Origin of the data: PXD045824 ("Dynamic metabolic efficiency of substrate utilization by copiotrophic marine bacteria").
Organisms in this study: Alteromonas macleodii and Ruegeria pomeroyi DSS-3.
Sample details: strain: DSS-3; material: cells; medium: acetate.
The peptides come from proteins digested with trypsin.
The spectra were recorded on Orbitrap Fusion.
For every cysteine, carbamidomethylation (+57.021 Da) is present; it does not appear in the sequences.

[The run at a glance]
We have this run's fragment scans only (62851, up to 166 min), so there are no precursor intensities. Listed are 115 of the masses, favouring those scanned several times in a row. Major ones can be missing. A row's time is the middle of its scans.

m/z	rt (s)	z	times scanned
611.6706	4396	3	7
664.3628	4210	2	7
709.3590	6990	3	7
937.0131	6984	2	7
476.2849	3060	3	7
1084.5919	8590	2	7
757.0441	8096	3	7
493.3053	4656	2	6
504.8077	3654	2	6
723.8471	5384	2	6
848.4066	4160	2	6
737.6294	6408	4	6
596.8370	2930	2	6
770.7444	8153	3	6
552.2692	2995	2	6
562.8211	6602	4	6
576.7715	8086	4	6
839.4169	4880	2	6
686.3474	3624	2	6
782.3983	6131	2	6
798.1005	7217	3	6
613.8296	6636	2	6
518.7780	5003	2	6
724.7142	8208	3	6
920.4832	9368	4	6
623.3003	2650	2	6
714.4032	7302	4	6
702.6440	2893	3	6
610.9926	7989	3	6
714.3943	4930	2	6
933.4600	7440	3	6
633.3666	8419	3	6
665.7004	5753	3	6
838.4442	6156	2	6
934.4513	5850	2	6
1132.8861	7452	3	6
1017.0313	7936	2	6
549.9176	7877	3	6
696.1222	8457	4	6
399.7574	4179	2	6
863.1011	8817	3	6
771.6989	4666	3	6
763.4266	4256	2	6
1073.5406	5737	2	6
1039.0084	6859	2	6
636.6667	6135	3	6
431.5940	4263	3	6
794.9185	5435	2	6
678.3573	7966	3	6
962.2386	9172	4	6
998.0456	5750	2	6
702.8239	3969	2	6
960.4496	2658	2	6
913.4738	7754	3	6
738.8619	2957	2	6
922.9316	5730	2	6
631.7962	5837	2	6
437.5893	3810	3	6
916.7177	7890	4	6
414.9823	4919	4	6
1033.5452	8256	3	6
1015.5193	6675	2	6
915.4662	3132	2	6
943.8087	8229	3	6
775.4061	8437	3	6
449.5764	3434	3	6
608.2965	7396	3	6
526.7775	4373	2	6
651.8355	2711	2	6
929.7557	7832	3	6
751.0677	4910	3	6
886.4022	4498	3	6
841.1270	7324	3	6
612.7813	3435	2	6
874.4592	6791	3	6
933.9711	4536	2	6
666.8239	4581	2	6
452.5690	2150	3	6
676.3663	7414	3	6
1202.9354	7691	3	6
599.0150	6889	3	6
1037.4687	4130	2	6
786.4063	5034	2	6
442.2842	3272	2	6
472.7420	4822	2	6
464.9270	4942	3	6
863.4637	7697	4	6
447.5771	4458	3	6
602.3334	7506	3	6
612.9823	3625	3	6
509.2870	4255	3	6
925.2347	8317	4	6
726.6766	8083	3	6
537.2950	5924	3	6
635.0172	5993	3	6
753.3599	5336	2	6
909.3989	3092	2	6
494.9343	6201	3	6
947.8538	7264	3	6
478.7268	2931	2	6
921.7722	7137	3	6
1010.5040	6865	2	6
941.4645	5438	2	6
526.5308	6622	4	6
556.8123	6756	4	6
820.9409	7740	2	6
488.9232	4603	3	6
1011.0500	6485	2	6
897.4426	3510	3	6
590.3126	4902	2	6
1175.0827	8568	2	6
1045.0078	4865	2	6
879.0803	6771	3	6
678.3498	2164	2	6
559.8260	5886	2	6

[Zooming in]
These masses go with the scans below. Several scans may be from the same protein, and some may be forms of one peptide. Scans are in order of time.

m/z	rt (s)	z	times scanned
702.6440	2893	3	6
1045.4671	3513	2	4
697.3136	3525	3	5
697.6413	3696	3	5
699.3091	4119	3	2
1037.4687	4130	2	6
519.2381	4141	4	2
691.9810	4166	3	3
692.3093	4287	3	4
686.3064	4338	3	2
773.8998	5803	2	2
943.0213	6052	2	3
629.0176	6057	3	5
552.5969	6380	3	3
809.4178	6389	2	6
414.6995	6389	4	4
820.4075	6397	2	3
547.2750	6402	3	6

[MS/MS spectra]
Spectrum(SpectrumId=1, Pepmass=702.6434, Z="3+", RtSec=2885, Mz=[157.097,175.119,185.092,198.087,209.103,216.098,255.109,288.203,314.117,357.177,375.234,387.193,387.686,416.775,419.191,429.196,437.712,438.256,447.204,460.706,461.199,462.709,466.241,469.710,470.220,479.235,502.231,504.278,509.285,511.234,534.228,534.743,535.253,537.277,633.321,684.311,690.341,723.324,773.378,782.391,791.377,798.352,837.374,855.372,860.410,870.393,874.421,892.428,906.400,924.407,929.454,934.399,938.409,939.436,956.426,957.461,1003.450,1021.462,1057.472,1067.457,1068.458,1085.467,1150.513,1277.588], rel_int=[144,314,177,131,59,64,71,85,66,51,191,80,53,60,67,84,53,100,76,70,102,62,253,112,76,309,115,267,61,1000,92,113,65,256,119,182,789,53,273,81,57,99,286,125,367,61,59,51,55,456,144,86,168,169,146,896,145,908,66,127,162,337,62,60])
Match: GSALHAM(+15.99)NGTEPSM(+15.99)GEESIR
Confidence: 99%
Runners-up: none in contention
Protein: Elongation factor Tu (tuf1, Q5LMR5)
Ions assigned: 175.119 y1+; 288.203 y2+; 375.234 y3+; 504.278 y4+; 633.321 y5+; 690.341 y6+; 837.374 y7+; 419.191 y7++; 924.407 y8+; 462.709 y8++; 1021.462 y9+; 511.234 y9++; 1150.513 y10+; 216.098 b3+; 466.241 b5+; 537.277 b6+; 684.311 b7+; 798.352 b8+; 855.372 b9+; 956.426 b10+; 1085.467 b11+; 773.378 y7-CH4SO+; 387.193 y7-CH4SO++; 860.410 y8-CH4SO+; 906.400 y8-H2O+; 957.461 y9-CH4SO+; 1003.450 y9-H2O+; 479.235 y9-CH4SO++; 502.231 y9-H2O++; 198.087 b3-H2O+; 791.377 b9-CH4SO+; 892.428 b10-CH4SO+; 938.409 b10-H2O+; 469.710 b10-H2O++; 1067.457 b11-H2O+; 534.228 b11-H2O++; 509.285 a6+; 1057.472 a11+; 157.097 PS-CO internal; 185.092 PS internal; 209.103 HA internal; 1068.458 b11-H2O+ iso1

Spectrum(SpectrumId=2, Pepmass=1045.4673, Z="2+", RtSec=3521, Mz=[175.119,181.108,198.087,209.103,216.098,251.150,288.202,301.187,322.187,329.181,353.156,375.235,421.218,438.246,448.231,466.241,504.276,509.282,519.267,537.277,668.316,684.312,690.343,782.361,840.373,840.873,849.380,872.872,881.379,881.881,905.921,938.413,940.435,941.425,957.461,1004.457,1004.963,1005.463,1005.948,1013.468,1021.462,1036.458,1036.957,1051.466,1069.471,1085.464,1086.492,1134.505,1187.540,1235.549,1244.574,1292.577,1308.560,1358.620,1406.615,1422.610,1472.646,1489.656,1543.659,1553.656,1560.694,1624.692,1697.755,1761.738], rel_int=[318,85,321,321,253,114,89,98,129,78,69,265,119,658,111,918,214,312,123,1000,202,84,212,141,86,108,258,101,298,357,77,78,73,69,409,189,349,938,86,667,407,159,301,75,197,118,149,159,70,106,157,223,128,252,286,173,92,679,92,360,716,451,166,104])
Relative to scan 1, this peptide measures about 15.99 Da lighter. Shared peaks include scan 1's b5+, b6+, y1+, y2+, y3+, y4+, y6+ and y9+. Moved by the same mass: that scan's b7+ to 668.316, b8+ to 782.361, b10+ to 940.435, b11+ to 1069.471.
Match: GSALHAMNGTEPSM(+15.99)GEESIR
Confidence: 85%
Runners-up: GSALHAM(+15.99)NGTEPSMGEESIR (15%)
The peaks do not settle the modification site.
Protein: Elongation factor Tu (tuf1, Q5LMR5)
Ions assigned (best match): 175.119 y1+; 288.202 y2+; 375.235 y3+; 504.276 y4+; 690.343 y6+; 1021.462 y9+; 1422.610 y13+; 1553.656 y14+; 1624.692 y15+; 1761.738 y16+; 881.379 y16++; 216.098 b3+; 329.181 b4+; 466.241 b5+; 537.277 b6+; 668.316 b7+; 782.361 b8+; 940.435 b10+; 1069.471 b11+; 957.461 y9-CH4SO+; 1244.574 y12-CH4SO+; 1358.620 y13-CH4SO+; 1489.656 y14-CH4SO+; 1560.694 y15-CH4SO+; 1697.755 y16-CH4SO+; 849.380 y16-CH4SO++; 872.872 y16-NH3++; 198.087 b3-H2O+; 448.231 b5-H2O+; 519.267 b6-H2O+; 1051.466 b11-H2O+; 1235.549 b13-H2O+; 301.187 a4+; 438.246 a5+; 509.282 a6+; 1013.468 precursor-CH4SO++; 1036.458 precursor-H2O++; 1036.957 precursor-NH3++; 181.108 HA-CO internal; 209.103 HA internal; 251.150 LH internal; 322.187 ALH internal; 881.881 y16++ iso1

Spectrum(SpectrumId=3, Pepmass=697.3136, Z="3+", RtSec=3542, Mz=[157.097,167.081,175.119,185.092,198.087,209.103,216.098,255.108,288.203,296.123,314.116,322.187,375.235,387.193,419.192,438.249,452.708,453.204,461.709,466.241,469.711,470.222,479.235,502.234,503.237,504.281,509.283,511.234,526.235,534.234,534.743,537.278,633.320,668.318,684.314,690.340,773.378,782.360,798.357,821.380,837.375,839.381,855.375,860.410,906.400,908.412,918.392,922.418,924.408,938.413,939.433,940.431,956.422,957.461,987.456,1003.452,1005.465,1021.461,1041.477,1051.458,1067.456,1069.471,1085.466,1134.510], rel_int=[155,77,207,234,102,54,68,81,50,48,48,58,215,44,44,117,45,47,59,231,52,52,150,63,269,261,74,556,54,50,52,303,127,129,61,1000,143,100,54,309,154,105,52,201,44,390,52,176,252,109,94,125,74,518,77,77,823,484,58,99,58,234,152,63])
The same neutral mass as scan 2, at another charge and at about the same time. Shared peaks include scan 2's b10+, b11+, y1+, y2+, y3+, y4+, y6+ and y9+.
Match: GSALHAMNGTEPSM(+15.99)GEESIR
Confidence: 80%
Runners-up: GSALHAM(+15.99)NGTEPSMGEESIR (20%)
The peaks do not settle the modification site.
Protein: Elongation factor Tu (tuf1, Q5LMR5)
Ions assigned (best match): 175.119 y1+; 288.203 y2+; 375.235 y3+; 504.281 y4+; 633.320 y5+; 690.340 y6+; 837.375 y7+; 419.192 y7++; 924.408 y8+; 1021.461 y9+; 511.234 y9++; 216.098 b3+; 466.241 b5+; 537.278 b6+; 668.318 b7+; 782.360 b8+; 839.381 b9+; 940.431 b10+; 1069.471 b11+; 773.378 y7-CH4SO+; 387.193 y7-CH4SO++; 860.410 y8-CH4SO+; 906.400 y8-H2O+; 957.461 y9-CH4SO+; 1003.452 y9-H2O+; 479.235 y9-CH4SO++; 502.234 y9-H2O++; 198.087 b3-H2O+; 922.418 b10-H2O+; 461.709 b10-H2O++; 1051.458 b11-H2O+; 526.235 b11-H2O++; 438.249 a5+; 509.283 a6+; 1041.477 a11+; 157.097 PS-CO internal; 167.081 PS-H2O internal; 185.092 PS internal; 209.103 HA internal; 322.187 ALH internal

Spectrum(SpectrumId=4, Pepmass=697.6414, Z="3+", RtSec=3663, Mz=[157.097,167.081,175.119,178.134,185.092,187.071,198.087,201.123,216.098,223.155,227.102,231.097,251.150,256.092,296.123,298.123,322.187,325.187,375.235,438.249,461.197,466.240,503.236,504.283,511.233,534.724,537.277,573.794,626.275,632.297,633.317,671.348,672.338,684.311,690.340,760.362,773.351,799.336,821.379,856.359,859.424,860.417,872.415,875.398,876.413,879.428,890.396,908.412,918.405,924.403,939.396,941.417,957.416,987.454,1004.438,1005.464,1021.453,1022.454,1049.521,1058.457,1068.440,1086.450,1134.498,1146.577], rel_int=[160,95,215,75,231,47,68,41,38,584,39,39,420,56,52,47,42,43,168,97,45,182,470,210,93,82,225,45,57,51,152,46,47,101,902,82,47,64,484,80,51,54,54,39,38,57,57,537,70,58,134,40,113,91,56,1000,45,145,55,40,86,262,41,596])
Against scan 2, this peptide measures about 0.98 Da heavier. The peaks in common include that scan's b3+, b5+, b6+, y1+, y3+ and y6+.
Match: GSALHAM(+15.99)N(+0.98)GTEPSMGEESIR
Confidence: 99%
Runners-up: none in contention
Protein: Elongation factor Tu (tuf1, Q5LMR5)
Ions assigned: 175.119 y1+; 375.235 y3+; 633.317 y5+; 690.340 y6+; 821.379 y7+; 908.412 y8+; 1005.464 y9+; 503.236 y9++; 1134.498 y10+; 216.098 b3+; 466.240 b5+; 537.277 b6+; 684.311 b7+; 799.336 b8+; 856.359 b9+; 957.416 b10+; 1086.450 b11+; 890.396 y8-H2O+; 987.454 y9-H2O+; 198.087 b3-H2O+; 939.396 b10-H2O+; 1022.454 b11-CH4SO+; 1068.440 b11-H2O+; 534.724 b11-H2O++; 1058.457 a11+; 157.097 PS-CO internal; 167.081 PS-H2O internal; 185.092 PS internal; 187.071 GE internal; 201.123 SI internal; 223.155 LH-CO internal; 227.102 EP internal; 231.097 TE internal; 251.150 LH internal; 322.187 ALH internal

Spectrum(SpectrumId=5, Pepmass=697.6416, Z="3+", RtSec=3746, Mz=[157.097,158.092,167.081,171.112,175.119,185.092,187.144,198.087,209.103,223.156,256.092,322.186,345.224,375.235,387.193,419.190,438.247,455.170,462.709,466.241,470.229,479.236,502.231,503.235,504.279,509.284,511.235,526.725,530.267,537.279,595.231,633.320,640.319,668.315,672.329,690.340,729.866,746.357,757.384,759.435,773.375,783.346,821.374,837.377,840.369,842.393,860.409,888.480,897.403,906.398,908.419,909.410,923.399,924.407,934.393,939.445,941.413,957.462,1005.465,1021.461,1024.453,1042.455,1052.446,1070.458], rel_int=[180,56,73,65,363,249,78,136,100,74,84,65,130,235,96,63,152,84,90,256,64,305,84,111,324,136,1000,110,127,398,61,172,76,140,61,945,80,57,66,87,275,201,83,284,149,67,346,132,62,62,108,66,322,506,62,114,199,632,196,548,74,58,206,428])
Same precursor as scan 4. A modification may sit on another residue here, which would move the fragments between the two sites. Shared peaks include scan 4's b5+, b6+, y1+, y3+, y5+ and y6+.
Match: GSALHAMN(+0.98)GTEPSM(+15.99)GEESIR
Confidence: 99%
Runners-up: none in contention
Protein: Elongation factor Tu (tuf1, Q5LMR5)
Ions assigned: 175.119 y1+; 375.235 y3+; 504.279 y4+; 633.320 y5+; 690.340 y6+; 837.377 y7+; 419.190 y7++; 924.407 y8+; 462.709 y8++; 1021.461 y9+; 511.235 y9++; 466.241 b5+; 537.279 b6+; 668.315 b7+; 783.346 b8+; 840.369 b9+; 941.413 b10+; 1070.458 b11+; 158.092 y1-NH3+; 672.329 y6-H2O+; 773.375 y7-CH4SO+; 387.193 y7-CH4SO++; 860.409 y8-CH4SO+; 906.398 y8-H2O+; 957.462 y9-CH4SO+; 479.236 y9-CH4SO++; 502.231 y9-H2O++; 198.087 b3-H2O+; 923.399 b10-H2O+; 1052.446 b11-H2O+; 526.725 b11-H2O++; 438.247 a5+; 509.284 a6+; 640.319 a7+; 1042.455 a11+; 157.097 PS-CO internal; 167.081 PS-H2O internal; 185.092 PS internal; 209.103 HA internal; 322.186 ALH internal; 455.170 HAMN(+0.98) internal

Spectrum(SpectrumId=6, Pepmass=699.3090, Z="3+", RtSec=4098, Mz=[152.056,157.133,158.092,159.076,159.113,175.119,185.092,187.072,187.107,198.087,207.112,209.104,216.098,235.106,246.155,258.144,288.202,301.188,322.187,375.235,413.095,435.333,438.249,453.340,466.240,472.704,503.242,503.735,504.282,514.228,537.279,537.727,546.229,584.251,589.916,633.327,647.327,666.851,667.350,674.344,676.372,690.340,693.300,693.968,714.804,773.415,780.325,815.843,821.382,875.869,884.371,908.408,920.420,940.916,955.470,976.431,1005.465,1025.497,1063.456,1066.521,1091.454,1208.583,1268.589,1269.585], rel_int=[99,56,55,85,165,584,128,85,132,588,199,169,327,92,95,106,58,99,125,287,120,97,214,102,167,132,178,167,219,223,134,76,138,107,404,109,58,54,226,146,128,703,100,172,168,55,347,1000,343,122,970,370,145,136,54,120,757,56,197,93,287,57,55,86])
Against scan 2, this peptide measures about 5.99 Da heavier. Shared peaks include that scan's b3+, b5+, b6+, y1+, y2+, y3+, y4+ and y6+. Shifted by that mass, divided by the ion's charge: that scan's y16++ to 884.371.
Match: GSALHAMNGTEPSMGEESIR, carrying a sodium ion in place of a proton (+21.982 Da) at an undetermined site
Confidence: 90%
Runners-up: none in contention
Protein: Elongation factor Tu (tuf1, Q5LMR5)
Ions assigned: 175.119 y1+; 288.202 y2+; 375.235 y3+; 504.282 y4+; 690.340 y6+; 821.382 y7+; 908.408 y8+; 1005.465 y9+; 503.242 y9++; 714.804 y13++; 780.325 y14++; 815.843 y15++; 884.371 y16++; 940.916 y17++; 976.431 y18++; 216.098 b3+; 466.240 b5+; 537.279 b6+; 1091.454 b11+; 546.229 b11++; 158.092 y1-NH3+; 198.087 b3-H2O+; 438.249 a5+; 1063.456 a11+; 693.300 precursor-H2O+++; 159.076 SA internal; 185.092 PS internal; 187.072 GE internal; 209.104 HA internal; 322.187 ALH internal

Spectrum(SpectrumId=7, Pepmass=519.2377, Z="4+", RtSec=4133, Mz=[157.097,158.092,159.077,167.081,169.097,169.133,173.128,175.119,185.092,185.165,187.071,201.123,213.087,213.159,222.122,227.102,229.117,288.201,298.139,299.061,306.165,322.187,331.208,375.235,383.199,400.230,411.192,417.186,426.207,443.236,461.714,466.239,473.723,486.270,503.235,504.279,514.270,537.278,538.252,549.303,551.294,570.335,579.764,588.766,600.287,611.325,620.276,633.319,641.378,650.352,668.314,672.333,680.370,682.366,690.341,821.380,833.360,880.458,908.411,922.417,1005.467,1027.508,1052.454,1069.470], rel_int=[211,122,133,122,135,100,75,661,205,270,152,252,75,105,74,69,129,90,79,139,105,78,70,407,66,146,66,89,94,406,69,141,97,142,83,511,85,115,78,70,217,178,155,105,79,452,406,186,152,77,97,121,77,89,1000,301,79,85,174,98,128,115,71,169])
Relative to scan 2, this peptide measures about 16.00 Da lighter. Recurring here: scan 2's b6+, b7+, b11+, y1+, y2+, y3+, y4+ and y6+. Moved by the same mass: that scan's y9+ to 1005.467.
Match: GSALHAMNGTEPSMGEESIR
Confidence: 99%
Runners-up: none in contention
Protein: Elongation factor Tu (tuf1, Q5LMR5)
Ions assigned: 175.119 y1+; 288.201 y2+; 375.235 y3+; 504.279 y4+; 633.319 y5+; 690.341 y6+; 821.380 y7+; 411.192 y7++; 908.411 y8+; 1005.467 y9+; 503.235 y9++; 620.276 y17+++; 466.239 b5+; 537.278 b6+; 668.314 b7+; 1069.470 b11+; 158.092 y1-NH3+; 486.270 y4-H2O+; 672.333 y6-H2O+; 922.417 b10-H2O+; 461.714 b10-H2O++; 1052.454 b11-NH3+; 157.097 PS-CO internal; 159.077 SA internal; 167.081 PS-H2O internal; 173.128 SI-CO internal; 185.092 PS internal; 187.071 GE internal; 201.123 SI internal; 227.102 EP internal; 322.187 ALH internal

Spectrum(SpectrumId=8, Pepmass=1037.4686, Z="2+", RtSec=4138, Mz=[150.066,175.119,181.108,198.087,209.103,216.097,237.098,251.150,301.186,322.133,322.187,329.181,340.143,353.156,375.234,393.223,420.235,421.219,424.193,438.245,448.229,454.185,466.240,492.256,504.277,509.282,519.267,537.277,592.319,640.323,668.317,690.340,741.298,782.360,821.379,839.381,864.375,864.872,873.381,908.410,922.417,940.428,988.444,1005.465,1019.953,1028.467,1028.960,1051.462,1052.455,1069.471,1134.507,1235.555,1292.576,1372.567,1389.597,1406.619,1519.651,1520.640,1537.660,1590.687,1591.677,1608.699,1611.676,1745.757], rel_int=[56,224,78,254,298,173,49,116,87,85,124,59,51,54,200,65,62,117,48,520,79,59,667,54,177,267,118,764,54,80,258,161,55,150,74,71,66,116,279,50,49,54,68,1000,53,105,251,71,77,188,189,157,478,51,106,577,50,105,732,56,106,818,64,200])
The same neutral mass as scan 7, in a different charge state and at about the same time. Recurring here: that scan's b11+, y1+, y3+, y4+, y6+, y7+, y8+ and y9+.
Match: GSALHAMNGTEPSMGEESIR
Confidence: 99%
Runners-up: none in contention
Protein: Elongation factor Tu (tuf1, Q5LMR5)
Ions assigned: 175.119 y1+; 375.234 y3+; 504.277 y4+; 690.340 y6+; 821.379 y7+; 908.410 y8+; 1005.465 y9+; 1134.507 y10+; 1235.555 y11+; 1292.576 y12+; 1406.619 y13+; 1537.660 y14+; 1608.699 y15+; 1745.757 y16+; 873.381 y16++; 216.097 b3+; 329.181 b4+; 466.240 b5+; 537.277 b6+; 668.317 b7+; 782.360 b8+; 839.381 b9+; 940.428 b10+; 1069.471 b11+; 988.444 y9-NH3+; 1389.597 y13-NH3+; 1519.651 y14-H2O+; 1520.640 y14-NH3+; 1590.687 y15-H2O+; 1591.677 y15-NH3+; 864.375 y16-H2O++; 864.872 y16-NH3++; 198.087 b3-H2O+; 448.229 b5-H2O+; 519.267 b6-H2O+; 922.417 b10-H2O+; 1051.462 b11-H2O+; 301.186 a4+; 438.245 a5+; 509.282 a6+; 640.323 a7+; 1028.467 precursor-H2O++; 1028.960 precursor-NH3++; 181.108 HA-CO internal; 209.103 HA internal; 251.150 LH internal; 322.187 ALH internal; 340.143 HAM internal; 393.223 ALHA internal; 454.185 HAMN internal

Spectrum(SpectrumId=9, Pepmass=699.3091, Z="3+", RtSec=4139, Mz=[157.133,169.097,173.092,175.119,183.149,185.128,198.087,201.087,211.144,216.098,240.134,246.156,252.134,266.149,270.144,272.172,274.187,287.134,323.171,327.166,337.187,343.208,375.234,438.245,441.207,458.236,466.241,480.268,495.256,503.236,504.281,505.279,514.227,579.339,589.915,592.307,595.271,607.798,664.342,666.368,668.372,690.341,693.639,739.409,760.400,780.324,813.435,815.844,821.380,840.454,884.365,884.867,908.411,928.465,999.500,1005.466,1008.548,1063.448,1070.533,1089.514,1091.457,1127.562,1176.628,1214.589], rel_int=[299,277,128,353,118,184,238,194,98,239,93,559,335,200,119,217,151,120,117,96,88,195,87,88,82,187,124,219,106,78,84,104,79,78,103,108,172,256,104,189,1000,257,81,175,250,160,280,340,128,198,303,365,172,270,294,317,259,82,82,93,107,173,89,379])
The same precursor as scan 6. Shared peaks include scan 6's y6+, y7+, y8+, y9+, y9++, y14++, y15++ and y16++.
Match: GSALHAMNGTEPSMGEESIR plus a sodium ion in place of a proton (+21.982 Da), site not determined
Confidence: 90%
Runners-up: none in contention
Protein: Elongation factor Tu (tuf1, Q5LMR5)
Ions assigned: 175.119 y1+; 375.234 y3+; 504.281 y4+; 690.341 y6+; 821.380 y7+; 908.411 y8+; 1005.466 y9+; 503.236 y9++; 780.324 y14++; 815.844 y15++; 884.365 y16++; 216.098 b3+; 466.241 b5+; 1091.457 b11+; 198.087 b3-H2O+; 438.245 a5+; 693.639 precursor-NH3+++; 884.867 y16++ iso1

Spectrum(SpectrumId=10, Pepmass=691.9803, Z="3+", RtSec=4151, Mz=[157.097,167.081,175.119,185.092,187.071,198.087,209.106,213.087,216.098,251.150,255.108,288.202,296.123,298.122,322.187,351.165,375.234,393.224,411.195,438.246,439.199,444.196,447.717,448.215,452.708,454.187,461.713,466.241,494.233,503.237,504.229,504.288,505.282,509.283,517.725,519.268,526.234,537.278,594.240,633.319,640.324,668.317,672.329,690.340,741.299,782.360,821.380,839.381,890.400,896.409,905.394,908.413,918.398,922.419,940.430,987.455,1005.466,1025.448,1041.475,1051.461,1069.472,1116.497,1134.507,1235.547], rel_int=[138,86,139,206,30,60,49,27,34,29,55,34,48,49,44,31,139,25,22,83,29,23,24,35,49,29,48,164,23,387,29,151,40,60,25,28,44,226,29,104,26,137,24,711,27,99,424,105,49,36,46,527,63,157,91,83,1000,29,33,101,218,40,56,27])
The same neutral mass as scan 7, at another charge and at about the same time. The peaks in common include that scan's y3+, y5+, y6+, y7+, y7++, y8+, y9+ and y9++.
Match: GSALHAMNGTEPSMGEESIR
Confidence: 99%
Runners-up: none in contention
Protein: Elongation factor Tu (tuf1, Q5LMR5)
Ions assigned: 175.119 y1+; 288.202 y2+; 375.234 y3+; 633.319 y5+; 690.340 y6+; 821.380 y7+; 411.195 y7++; 908.413 y8+; 1005.466 y9+; 503.237 y9++; 1134.507 y10+; 1235.547 y11+; 216.098 b3+; 466.241 b5+; 537.278 b6+; 668.317 b7+; 782.360 b8+; 839.381 b9+; 940.430 b10+; 1069.472 b11+; 672.329 y6-H2O+; 890.400 y8-H2O+; 987.455 y9-H2O+; 494.233 y9-H2O++; 1116.497 y10-H2O+; 198.087 b3-H2O+; 519.268 b6-H2O+; 922.419 b10-H2O+; 461.713 b10-H2O++; 1051.461 b11-H2O+; 526.234 b11-H2O++; 438.246 a5+; 509.283 a6+; 640.324 a7+; 1041.475 a11+; 157.097 PS-CO internal; 167.081 PS-H2O internal; 185.092 PS internal; 187.071 GE internal; 251.150 LH internal; 322.187 ALH internal; 393.224 ALHA internal; 454.187 HAMN internal

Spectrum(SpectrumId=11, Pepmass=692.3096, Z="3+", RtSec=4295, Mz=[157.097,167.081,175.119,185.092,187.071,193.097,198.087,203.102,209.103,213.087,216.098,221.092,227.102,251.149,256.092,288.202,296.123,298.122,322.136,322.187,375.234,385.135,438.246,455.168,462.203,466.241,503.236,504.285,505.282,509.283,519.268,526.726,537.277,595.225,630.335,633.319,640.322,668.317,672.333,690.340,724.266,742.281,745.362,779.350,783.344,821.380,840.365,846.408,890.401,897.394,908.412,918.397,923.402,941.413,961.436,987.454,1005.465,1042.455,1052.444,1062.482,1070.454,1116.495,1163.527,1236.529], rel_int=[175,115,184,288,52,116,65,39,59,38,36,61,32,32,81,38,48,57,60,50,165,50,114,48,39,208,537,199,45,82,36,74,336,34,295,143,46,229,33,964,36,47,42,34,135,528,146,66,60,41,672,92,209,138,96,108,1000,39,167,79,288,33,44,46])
Relative to scan 8, this peptide measures about 0.98 Da heavier. Shared peaks include scan 8's b6+, b7+, y1+, y3+, y6+, y7+, y8+ and y9+. Shifted by that mass: scan 8's b8+ to 783.344, b9+ to 840.365, b10+ to 941.413, b11+ to 1070.454.
Match: GSALHAMN(+0.98)GTEPSMGEESIR
Confidence: 99%
Runners-up: none in contention
Protein: Elongation factor Tu (tuf1, Q5LMR5)
Ions assigned: 175.119 y1+; 288.202 y2+; 375.234 y3+; 633.319 y5+; 690.340 y6+; 821.380 y7+; 908.412 y8+; 1005.465 y9+; 503.236 y9++; 216.098 b3+; 466.241 b5+; 537.277 b6+; 668.317 b7+; 783.344 b8+; 840.365 b9+; 941.413 b10+; 1070.454 b11+; 672.333 y6-H2O+; 890.401 y8-H2O+; 987.454 y9-H2O+; 1116.495 y10-H2O+; 198.087 b3-H2O+; 519.268 b6-H2O+; 923.402 b10-H2O+; 462.203 b10-H2O++; 1052.444 b11-H2O+; 526.726 b11-H2O++; 1236.529 b13-H2O+; 438.246 a5+; 509.283 a6+; 640.322 a7+; 1042.455 a11+; 157.097 PS-CO internal; 167.081 PS-H2O internal; 185.092 PS internal; 187.071 GE internal; 209.103 HA internal; 227.102 EP internal; 251.149 LH internal; 322.187 ALH internal; 455.168 HAMN(+0.98) internal

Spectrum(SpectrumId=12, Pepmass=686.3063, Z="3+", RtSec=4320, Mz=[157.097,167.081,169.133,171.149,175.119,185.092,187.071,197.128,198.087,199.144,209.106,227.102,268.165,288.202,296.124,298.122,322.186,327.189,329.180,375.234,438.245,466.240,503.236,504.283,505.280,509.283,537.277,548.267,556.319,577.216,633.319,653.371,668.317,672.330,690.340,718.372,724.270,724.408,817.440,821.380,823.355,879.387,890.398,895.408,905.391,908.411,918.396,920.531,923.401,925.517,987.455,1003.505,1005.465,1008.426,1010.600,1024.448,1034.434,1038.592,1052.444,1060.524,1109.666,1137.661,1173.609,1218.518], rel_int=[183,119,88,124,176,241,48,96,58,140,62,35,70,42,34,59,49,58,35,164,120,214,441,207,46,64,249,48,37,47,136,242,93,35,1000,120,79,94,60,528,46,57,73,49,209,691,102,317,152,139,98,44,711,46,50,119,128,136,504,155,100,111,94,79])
Against scan 10, this peptide measures about 17.02 Da lighter. Shared peaks include that scan's y2+, y3+, y5+, y6+, y7+, y8+, y9+ and y9++. Shifted by that mass: scan 10's b10+ to 923.401, b11+ to 1052.444.
Match: GSALHAMN(-17.03)GTEPSMGEESIR
Confidence: 70%
Runners-up: none in contention
Protein: Elongation factor Tu (tuf1, Q5LMR5), if the peptide is right
Ions assigned: 175.119 y1+; 288.202 y2+; 375.234 y3+; 633.319 y5+; 690.340 y6+; 821.380 y7+; 908.411 y8+; 1005.465 y9+; 503.236 y9++; 329.180 b4+; 466.240 b5+; 537.277 b6+; 668.317 b7+; 923.401 b10+; 1052.444 b11+; 672.330 y6-H2O+; 890.398 y8-H2O+; 987.455 y9-H2O+; 198.087 b3-H2O+; 905.391 b10-H2O+; 1034.434 b11-H2O+; 1218.518 b13-H2O+; 438.245 a5+; 509.283 a6+; 895.408 a10+; 1024.448 a11+; 157.097 PS-CO internal; 167.081 PS-H2O internal; 185.092 PS internal; 187.071 GE internal; 227.102 EP internal; 322.186 ALH internal

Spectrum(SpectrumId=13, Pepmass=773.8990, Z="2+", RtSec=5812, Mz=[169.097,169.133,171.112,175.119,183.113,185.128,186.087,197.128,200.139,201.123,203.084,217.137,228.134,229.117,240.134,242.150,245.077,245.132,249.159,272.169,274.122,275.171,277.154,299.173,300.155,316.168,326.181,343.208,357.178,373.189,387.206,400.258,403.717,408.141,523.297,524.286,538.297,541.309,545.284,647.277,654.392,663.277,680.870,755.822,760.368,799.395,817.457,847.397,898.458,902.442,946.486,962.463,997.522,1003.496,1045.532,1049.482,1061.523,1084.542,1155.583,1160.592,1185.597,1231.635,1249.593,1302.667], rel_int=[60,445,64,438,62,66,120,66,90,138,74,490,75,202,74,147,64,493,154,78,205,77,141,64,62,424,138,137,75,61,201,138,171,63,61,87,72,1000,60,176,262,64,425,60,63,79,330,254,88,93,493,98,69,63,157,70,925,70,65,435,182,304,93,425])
Match: LMAAVDEYIPTPAR
Confidence: 99%
Runners-up: none in contention
Protein: Elongation factor Tu (tuf1, Q5LMR5)
Ions assigned: 175.119 y1+; 343.208 y3+; 541.309 y5+; 654.392 y6+; 817.457 y7+; 1061.523 y9+; 1160.592 y10+; 1231.635 y11+; 1302.667 y12+; 245.132 b2+; 316.168 b3+; 387.206 b4+; 326.181 y3-NH3+; 523.297 y5-H2O+; 524.286 y5-NH3+; 217.137 a2+; 169.097 PA internal; 171.112 AV internal; 203.084 MA internal; 242.150 AAV internal; 245.077 DE internal; 249.159 YI-CO internal; 274.122 MAA internal; 277.154 YI internal; 357.178 AAVD internal; 373.189 MAAV internal; 408.141 DEY internal

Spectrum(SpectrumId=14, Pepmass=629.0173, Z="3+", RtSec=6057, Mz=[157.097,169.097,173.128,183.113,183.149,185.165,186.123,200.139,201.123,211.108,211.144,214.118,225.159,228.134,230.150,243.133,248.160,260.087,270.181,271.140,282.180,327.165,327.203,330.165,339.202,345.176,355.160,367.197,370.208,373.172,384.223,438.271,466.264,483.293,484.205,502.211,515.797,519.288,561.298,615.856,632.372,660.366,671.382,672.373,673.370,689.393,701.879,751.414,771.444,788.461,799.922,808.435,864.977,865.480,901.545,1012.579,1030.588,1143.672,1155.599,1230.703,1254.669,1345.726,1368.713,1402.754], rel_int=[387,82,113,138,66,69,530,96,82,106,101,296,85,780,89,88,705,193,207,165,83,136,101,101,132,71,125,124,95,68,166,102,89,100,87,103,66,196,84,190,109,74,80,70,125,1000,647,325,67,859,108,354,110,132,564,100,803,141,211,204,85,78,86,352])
Match: GVINVGDSIEIVGIRDTK
Confidence: 99%
Runners-up: none in contention
Protein: Elongation factor Tu (tuf1, Q5LMR5)
Ions assigned: 248.160 y2+; 519.288 y4+; 632.372 y5+; 689.393 y6+; 788.461 y7+; 901.545 y8+; 1030.588 y9+; 515.797 y9++; 1143.672 y10+; 1230.703 y11+; 615.856 y11++; 1345.726 y12+; 673.370 y12++; 1402.754 y13+; 701.879 y13++; 751.414 y14++; 808.435 y15++; 864.977 y16++; 157.097 b2+; 270.181 b3+; 384.223 b4+; 483.293 b5+; 230.150 y2-H2O+; 345.176 y3-H2O+; 671.382 y6-H2O+; 672.373 y6-NH3+; 1012.579 y9-H2O+; 799.922 y15-NH3++; 367.197 b4-NH3+; 466.264 b5-NH3+; 173.128 SI-CO internal; 183.113 SI-H2O internal; 186.123 NV-CO internal; 200.139 IN-CO internal; 201.123 SI internal; 214.118 NV internal; 228.134 IN internal; 243.133 IE internal; 260.087 GDS internal; 271.140 NVG internal; 327.203 VIN internal; 330.165 SIE internal; 373.172 GDSI internal; 865.480 y16++ iso1

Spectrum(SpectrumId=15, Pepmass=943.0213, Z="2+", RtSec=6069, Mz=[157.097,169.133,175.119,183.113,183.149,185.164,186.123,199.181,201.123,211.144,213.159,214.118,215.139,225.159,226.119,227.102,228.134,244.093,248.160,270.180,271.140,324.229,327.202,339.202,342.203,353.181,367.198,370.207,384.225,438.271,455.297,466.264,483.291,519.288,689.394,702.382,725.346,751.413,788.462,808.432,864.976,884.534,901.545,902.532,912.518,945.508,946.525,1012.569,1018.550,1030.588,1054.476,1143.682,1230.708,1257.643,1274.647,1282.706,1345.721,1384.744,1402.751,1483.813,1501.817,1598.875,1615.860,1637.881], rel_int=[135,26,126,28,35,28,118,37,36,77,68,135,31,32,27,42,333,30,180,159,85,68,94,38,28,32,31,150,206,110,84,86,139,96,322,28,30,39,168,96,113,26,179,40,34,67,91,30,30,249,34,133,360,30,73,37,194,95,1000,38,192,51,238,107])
Same neutral mass as scan 14, in a different charge state and at about the same time. The peaks in common include scan 14's y8+, y9+, y11+, y12+, y13+, y14++, y15++ and y16++.
Match: GVINVGDSIEIVGIRDTK
Confidence: 99%
Runners-up: none in contention
Protein: Elongation factor Tu (tuf1, Q5LMR5)
Ions assigned: 248.160 y2+; 519.288 y4+; 689.394 y6+; 788.462 y7+; 901.545 y8+; 1030.588 y9+; 1230.708 y11+; 1345.721 y12+; 1402.751 y13+; 1501.817 y14+; 751.413 y14++; 1615.860 y15+; 808.432 y15++; 864.976 y16++; 157.097 b2+; 270.180 b3+; 384.225 b4+; 483.291 b5+; 1637.881 b16+; 1012.569 y9-H2O+; 1384.744 y13-H2O+; 1483.813 y14-H2O+; 367.198 b4-NH3+; 466.264 b5-NH3+; 725.346 b8-NH3+; 455.297 a5+; 183.113 SI-H2O internal; 185.164 VI-CO internal; 186.123 NV-CO internal; 201.123 SI internal; 213.159 VI internal; 214.118 NV internal; 228.134 IN internal; 271.140 NVG internal; 327.202 VIN internal; 342.203 EIV internal

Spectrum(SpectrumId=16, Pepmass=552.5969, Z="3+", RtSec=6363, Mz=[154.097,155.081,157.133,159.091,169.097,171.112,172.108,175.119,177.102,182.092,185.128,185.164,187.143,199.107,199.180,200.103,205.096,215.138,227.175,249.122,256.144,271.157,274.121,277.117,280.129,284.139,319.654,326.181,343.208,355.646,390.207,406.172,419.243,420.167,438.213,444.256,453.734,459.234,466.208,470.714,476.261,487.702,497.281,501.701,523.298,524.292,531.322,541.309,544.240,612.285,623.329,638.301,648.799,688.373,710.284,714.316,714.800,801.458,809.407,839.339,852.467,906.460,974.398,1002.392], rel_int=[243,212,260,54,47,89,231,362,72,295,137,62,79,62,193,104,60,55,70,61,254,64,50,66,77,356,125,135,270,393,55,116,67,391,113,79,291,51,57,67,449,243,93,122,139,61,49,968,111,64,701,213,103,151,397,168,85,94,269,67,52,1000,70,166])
Relative to scan 13, this peptide measures about 108.99 Da heavier. Shared peaks include scan 13's y1+, y3+ and y5+.
Match: ALMAAVDEYIPTPAR and a calcium ion in place of two protons (+37.947 Da), position not fixed by the fragments
Confidence: 90%
Runners-up: none in contention
Protein: Elongation factor Tu (tuf1, Q5LMR5)
Ions assigned: 175.119 y1+; 343.208 y3+; 172.108 y3++; 444.256 y4+; 541.309 y5+; 271.157 y5++; 185.128 b2+; 710.284 b7+; 1002.392 b9+; 326.181 y3-NH3+; 523.298 y5-H2O+; 157.133 a2+; 974.398 a9+; 274.121 MAA internal

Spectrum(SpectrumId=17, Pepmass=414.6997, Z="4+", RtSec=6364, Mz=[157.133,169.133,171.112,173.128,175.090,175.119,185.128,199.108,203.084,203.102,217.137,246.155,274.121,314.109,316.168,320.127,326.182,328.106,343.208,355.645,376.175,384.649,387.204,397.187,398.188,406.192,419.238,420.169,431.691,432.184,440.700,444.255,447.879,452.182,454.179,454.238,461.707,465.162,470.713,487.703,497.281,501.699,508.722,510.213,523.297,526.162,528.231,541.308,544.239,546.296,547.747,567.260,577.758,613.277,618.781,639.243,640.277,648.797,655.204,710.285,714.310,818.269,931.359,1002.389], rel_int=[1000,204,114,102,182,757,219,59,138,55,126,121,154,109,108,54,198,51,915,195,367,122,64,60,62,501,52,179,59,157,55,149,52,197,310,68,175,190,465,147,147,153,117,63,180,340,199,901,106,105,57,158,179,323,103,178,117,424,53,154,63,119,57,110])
Same neutral mass as scan 16, at another charge and at about the same time. Shared peaks include that scan's b2+, b7+, b9+, y1+, y3+, y4+ and y5+.
Match: ALMAAVDEYIPTPAR + a calcium ion in place of two protons (+37.947 Da) (site open)
Confidence: 90%
Runners-up: none in contention
Protein: Elongation factor Tu (tuf1, Q5LMR5)
Ions assigned: 175.119 y1+; 246.155 y2+; 343.208 y3+; 444.255 y4+; 541.308 y5+; 185.128 b2+; 316.168 b3+; 387.204 b4+; 710.285 b7+; 1002.389 b9+; 326.182 y3-NH3+; 523.297 y5-H2O+; 157.133 a2+; 274.121 MAA internal

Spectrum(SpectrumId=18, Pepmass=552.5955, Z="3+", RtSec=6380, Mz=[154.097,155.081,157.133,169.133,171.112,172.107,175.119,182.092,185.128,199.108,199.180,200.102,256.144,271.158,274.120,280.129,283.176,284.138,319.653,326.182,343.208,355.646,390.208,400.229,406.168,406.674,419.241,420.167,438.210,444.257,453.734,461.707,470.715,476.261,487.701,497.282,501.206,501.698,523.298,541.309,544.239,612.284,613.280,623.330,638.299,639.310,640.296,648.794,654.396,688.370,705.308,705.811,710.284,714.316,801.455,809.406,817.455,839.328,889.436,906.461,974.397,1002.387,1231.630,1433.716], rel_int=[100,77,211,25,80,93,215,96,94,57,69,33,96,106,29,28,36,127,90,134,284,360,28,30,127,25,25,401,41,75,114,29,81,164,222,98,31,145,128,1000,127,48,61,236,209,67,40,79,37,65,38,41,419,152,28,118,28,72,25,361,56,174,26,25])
Same precursor as scan 16 and at about the same time. The peaks in common include scan 16's b7+, b9+, y1+, y3+, y3++, y4+, y5+ and y5++.
Match: ALMAAVDEYIPTPAR with a calcium ion in place of two protons (+37.947 Da) (unlocalised)
Confidence: 90%
Runners-up: none in contention
Protein: Elongation factor Tu (tuf1, Q5LMR5)
Ions assigned: 175.119 y1+; 343.208 y3+; 172.107 y3++; 444.257 y4+; 541.309 y5+; 271.158 y5++; 654.396 y6+; 817.455 y7+; 185.128 b2+; 710.284 b7+; 839.328 b8+; 1002.387 b9+; 326.182 y3-NH3+; 523.298 y5-H2O+; 400.229 y7-H2O++; 157.133 a2+; 974.397 a9+; 171.112 AV internal; 199.108 PT internal; 274.120 MAA internal

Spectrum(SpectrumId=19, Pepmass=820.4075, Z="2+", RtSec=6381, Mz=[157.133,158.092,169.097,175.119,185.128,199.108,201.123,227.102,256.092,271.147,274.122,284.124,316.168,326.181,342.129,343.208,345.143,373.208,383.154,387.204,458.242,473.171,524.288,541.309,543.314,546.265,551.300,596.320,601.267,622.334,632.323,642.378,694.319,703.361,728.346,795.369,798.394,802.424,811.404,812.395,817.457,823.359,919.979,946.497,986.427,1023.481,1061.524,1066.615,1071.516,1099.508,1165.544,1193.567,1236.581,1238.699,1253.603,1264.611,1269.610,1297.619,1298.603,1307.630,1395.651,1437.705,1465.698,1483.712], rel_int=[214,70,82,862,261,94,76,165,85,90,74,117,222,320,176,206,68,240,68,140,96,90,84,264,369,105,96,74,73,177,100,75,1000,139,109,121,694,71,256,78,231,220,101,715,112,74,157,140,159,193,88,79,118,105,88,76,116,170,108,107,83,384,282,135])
Relative to scan 18, this peptide measures about 15.96 Da lighter. Recurring here: scan 18's b2+, y1+, y3+, y5+ and y7+. Shifted by that mass: scan 18's b7+ to 694.319, b8+ to 823.359, b9+ to 986.427.
Match: ALMAAVDEYIPTPAR and a sodium ion in place of a proton (+21.982 Da), position not fixed by the fragments
Confidence: 90%
Runners-up: none in contention
Protein: Elongation factor Tu (tuf1, Q5LMR5)
Ions assigned: 175.119 y1+; 343.208 y3+; 541.309 y5+; 817.457 y7+; 946.497 y8+; 1253.603 y11+; 728.346 y13++; 185.128 b2+; 316.168 b3+; 387.204 b4+; 458.242 b5+; 694.319 b7+; 823.359 b8+; 986.427 b9+; 1099.508 b10+; 1297.619 b12+; 1465.698 b14+; 158.092 y1-NH3+; 326.181 y3-NH3+; 1165.544 y10-NH3+; 1236.581 y11-NH3+; 1307.630 y12-NH3+; 157.133 a2+; 795.369 a8+; 1071.516 a10+; 1269.610 a12+; 1437.705 a14+; 811.404 precursor-H2O++; 169.097 PA internal; 199.108 PT internal; 274.122 MAA internal

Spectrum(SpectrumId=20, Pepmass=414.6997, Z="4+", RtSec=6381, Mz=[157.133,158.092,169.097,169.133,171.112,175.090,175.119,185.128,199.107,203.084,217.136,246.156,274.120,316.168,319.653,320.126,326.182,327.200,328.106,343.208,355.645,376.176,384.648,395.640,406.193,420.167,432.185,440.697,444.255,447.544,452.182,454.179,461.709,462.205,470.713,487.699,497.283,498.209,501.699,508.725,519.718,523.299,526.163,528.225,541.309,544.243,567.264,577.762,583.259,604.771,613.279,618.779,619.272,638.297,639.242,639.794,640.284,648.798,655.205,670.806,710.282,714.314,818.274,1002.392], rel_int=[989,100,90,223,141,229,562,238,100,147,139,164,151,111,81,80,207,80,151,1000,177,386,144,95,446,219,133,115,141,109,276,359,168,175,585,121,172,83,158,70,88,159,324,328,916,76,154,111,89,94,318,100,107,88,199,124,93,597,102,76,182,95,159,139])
The same precursor as scan 17 and at about the same time. The peaks in common include scan 17's b3+, b7+, b9+, y1+, y2+, y3+, y4+ and y5+.
Match: ALMAAVDEYIPTPAR + a calcium ion in place of two protons (+37.947 Da) (site open)
Confidence: 90%
Runners-up: none in contention
Protein: Elongation factor Tu (tuf1, Q5LMR5)
Ions assigned: 175.119 y1+; 246.156 y2+; 343.208 y3+; 444.255 y4+; 541.309 y5+; 670.806 y12++; 185.128 b2+; 316.168 b3+; 710.282 b7+; 1002.392 b9+; 158.092 y1-NH3+; 326.182 y3-NH3+; 523.299 y5-H2O+; 157.133 a2+; 274.120 MAA internal

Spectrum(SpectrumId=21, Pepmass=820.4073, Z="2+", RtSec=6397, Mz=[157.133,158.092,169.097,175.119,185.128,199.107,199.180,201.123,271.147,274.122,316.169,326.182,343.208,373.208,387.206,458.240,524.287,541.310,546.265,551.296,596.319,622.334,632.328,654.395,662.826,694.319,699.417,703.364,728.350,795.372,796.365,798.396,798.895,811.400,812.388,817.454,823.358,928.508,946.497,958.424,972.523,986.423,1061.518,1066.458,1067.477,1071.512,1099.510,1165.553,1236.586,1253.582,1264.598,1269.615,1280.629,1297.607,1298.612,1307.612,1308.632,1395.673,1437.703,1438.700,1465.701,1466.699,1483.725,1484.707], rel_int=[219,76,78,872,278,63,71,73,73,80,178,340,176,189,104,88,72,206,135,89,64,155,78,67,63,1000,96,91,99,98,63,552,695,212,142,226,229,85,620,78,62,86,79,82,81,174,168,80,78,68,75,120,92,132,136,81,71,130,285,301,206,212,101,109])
Same precursor as scan 19 and at about the same time. Shared peaks include scan 19's b12+, b14+, y1+, y3+, y5+, y7+, y8+ and y13++.
Match: ALMAAVDEYIPTPAR with a sodium ion in place of a proton (+21.982 Da) (unlocalised)
Confidence: 90%
Runners-up: none in contention
Protein: Elongation factor Tu (tuf1, Q5LMR5)
Ions assigned: 175.119 y1+; 343.208 y3+; 541.310 y5+; 654.395 y6+; 817.454 y7+; 946.497 y8+; 662.826 y12++; 728.350 y13++; 185.128 b2+; 316.169 b3+; 387.206 b4+; 458.240 b5+; 694.319 b7+; 823.358 b8+; 986.423 b9+; 1099.510 b10+; 1297.607 b12+; 1465.701 b14+; 158.092 y1-NH3+; 326.182 y3-NH3+; 524.287 y5-NH3+; 1165.553 y10-NH3+; 1236.586 y11-NH3+; 1307.612 y12-NH3+; 157.133 a2+; 795.372 a8+; 958.424 a9+; 1071.512 a10+; 1269.615 a12+; 1437.703 a14+; 811.400 precursor-H2O++; 169.097 PA internal; 199.107 PT internal; 274.122 MAA internal; 1298.612 b12+ iso1; 1438.700 a14+ iso1; 1466.699 b14+ iso1

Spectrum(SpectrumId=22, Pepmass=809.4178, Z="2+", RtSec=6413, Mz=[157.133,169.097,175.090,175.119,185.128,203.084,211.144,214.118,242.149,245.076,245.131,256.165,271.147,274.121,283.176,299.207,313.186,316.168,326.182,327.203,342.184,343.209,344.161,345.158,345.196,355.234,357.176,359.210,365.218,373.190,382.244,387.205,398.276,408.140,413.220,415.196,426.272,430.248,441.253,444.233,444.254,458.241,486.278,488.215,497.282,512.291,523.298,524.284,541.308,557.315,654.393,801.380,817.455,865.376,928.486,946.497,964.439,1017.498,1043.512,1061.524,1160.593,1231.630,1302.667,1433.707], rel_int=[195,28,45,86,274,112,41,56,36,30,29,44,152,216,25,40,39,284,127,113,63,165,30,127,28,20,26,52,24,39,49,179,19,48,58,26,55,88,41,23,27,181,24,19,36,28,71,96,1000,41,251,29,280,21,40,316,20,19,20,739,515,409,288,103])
Relative to scan 21, the neutral mass is about 21.98 Da lighter. Recurring here: scan 21's b4+, b5+, y1+, y3+, y5+, y6+, y7+ and y8+. Shifted by that mass: scan 21's b8+ to 801.380, b9+ to 964.439.
Match: ALMAAVDEYIPTPAR
Confidence: 99%
Runners-up: none in contention
Protein: Elongation factor Tu (tuf1, Q5LMR5)
Ions assigned: 175.119 y1+; 343.209 y3+; 444.254 y4+; 541.308 y5+; 654.393 y6+; 817.455 y7+; 946.497 y8+; 1061.524 y9+; 1160.593 y10+; 1231.630 y11+; 1302.667 y12+; 1433.707 y13+; 185.128 b2+; 316.168 b3+; 387.205 b4+; 458.241 b5+; 557.315 b6+; 801.380 b8+; 964.439 b9+; 326.182 y3-NH3+; 523.298 y5-H2O+; 524.284 y5-NH3+; 928.486 y8-H2O+; 1043.512 y9-H2O+; 157.133 a2+; 359.210 a4+; 430.248 a5+; 169.097 PA internal; 175.090 MA-CO internal; 203.084 MA internal; 211.144 IP internal; 242.149 AAV internal; 245.076 DE internal; 245.131 LM internal; 274.121 MAA internal; 357.176 AAVD internal; 373.190 MAAV internal; 408.140 DEY internal

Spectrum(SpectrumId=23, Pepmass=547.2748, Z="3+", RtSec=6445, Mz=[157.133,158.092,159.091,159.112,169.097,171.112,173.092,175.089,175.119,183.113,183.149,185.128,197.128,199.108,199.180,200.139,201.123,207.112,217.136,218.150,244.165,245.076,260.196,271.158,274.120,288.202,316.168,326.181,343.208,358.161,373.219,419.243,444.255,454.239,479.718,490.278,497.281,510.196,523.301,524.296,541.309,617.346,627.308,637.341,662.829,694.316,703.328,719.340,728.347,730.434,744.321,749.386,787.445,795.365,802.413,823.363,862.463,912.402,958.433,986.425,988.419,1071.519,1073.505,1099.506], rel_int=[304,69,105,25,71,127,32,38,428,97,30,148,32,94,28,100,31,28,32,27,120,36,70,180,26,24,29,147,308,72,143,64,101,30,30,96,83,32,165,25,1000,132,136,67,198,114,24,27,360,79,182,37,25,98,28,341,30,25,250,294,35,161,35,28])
Same neutral mass as scan 19, at another charge. Shared peaks include scan 19's b7+, b8+, b9+, b10+, y1+, y3+, y5+ and y13++.
Match: ALMAAVDEYIPTPAR plus a sodium ion in place of a proton (+21.982 Da), site not determined
Confidence: 90%
Runners-up: none in contention
Protein: Elongation factor Tu (tuf1, Q5LMR5)
Ions assigned: 175.119 y1+; 343.208 y3+; 444.255 y4+; 541.309 y5+; 271.158 y5++; 627.308 y11++; 662.829 y12++; 728.347 y13++; 185.128 b2+; 316.168 b3+; 694.316 b7+; 823.363 b8+; 986.425 b9+; 1099.506 b10+; 158.092 y1-NH3+; 326.181 y3-NH3+; 523.301 y5-H2O+; 719.340 y13-H2O++; 157.133 a2+; 795.365 a8+; 958.433 a9+; 1071.519 a10+; 169.097 PA internal; 171.112 AV internal; 199.108 PT internal; 274.120 MAA internal

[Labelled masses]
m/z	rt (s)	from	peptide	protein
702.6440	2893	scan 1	GSALHAM(+15.99)NGTEPSM(+15.99)GEESIR	tuf1
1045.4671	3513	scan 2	GSALHAMNGTEPSM(+15.99)GEESIR (site uncertain)	tuf1
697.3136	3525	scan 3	GSALHAMNGTEPSM(+15.99)GEESIR (site uncertain)	tuf1
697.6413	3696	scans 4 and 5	GSALHAM(+15.99)N(+0.98)GTEPSMGEESIR	tuf1
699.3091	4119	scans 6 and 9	GSALHAMNGTEPSMGEESIR and a sodium ion in place of a proton (+21.982 Da), position not fixed by the fragments	tuf1
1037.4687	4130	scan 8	GSALHAMNGTEPSMGEESIR	tuf1
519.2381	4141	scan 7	GSALHAMNGTEPSMGEESIR	tuf1
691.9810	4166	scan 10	GSALHAMNGTEPSMGEESIR	tuf1
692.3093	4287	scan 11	GSALHAMN(+0.98)GTEPSMGEESIR	tuf1
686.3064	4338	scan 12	GSALHAMN(-17.03)GTEPSMGEESIR (uncertain)	tuf1, if the peptide is right
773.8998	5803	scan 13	LMAAVDEYIPTPAR	tuf1
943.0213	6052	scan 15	GVINVGDSIEIVGIRDTK	tuf1
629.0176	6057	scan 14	GVINVGDSIEIVGIRDTK	tuf1
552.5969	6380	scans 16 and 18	ALMAAVDEYIPTPAR with a calcium ion in place of two protons (+37.947 Da) (unlocalised)	tuf1
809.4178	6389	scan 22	ALMAAVDEYIPTPAR	tuf1
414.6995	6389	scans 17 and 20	ALMAAVDEYIPTPAR with a calcium ion in place of two protons (+37.947 Da); the site is not settled	tuf1
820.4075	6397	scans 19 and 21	ALMAAVDEYIPTPAR and a sodium ion in place of a proton (+21.982 Da), position not fixed by the fragments	tuf1
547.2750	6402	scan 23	ALMAAVDEYIPTPAR with a sodium ion in place of a proton (+21.982 Da) (unlocalised)	tuf1

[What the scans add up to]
- Scans 1, 2, 3, 4, 5, 6, 7, 8, 9, 10, 11, 13, 14, 15, 16, 17, 18, 19, 20, 21, 22 and 23: 4 peptides of Elongation factor Tu (tuf1, Q5LMR5). These scans cover residues 168-202 and 232-249 of its 391 residues. Scan 12 may belong here too.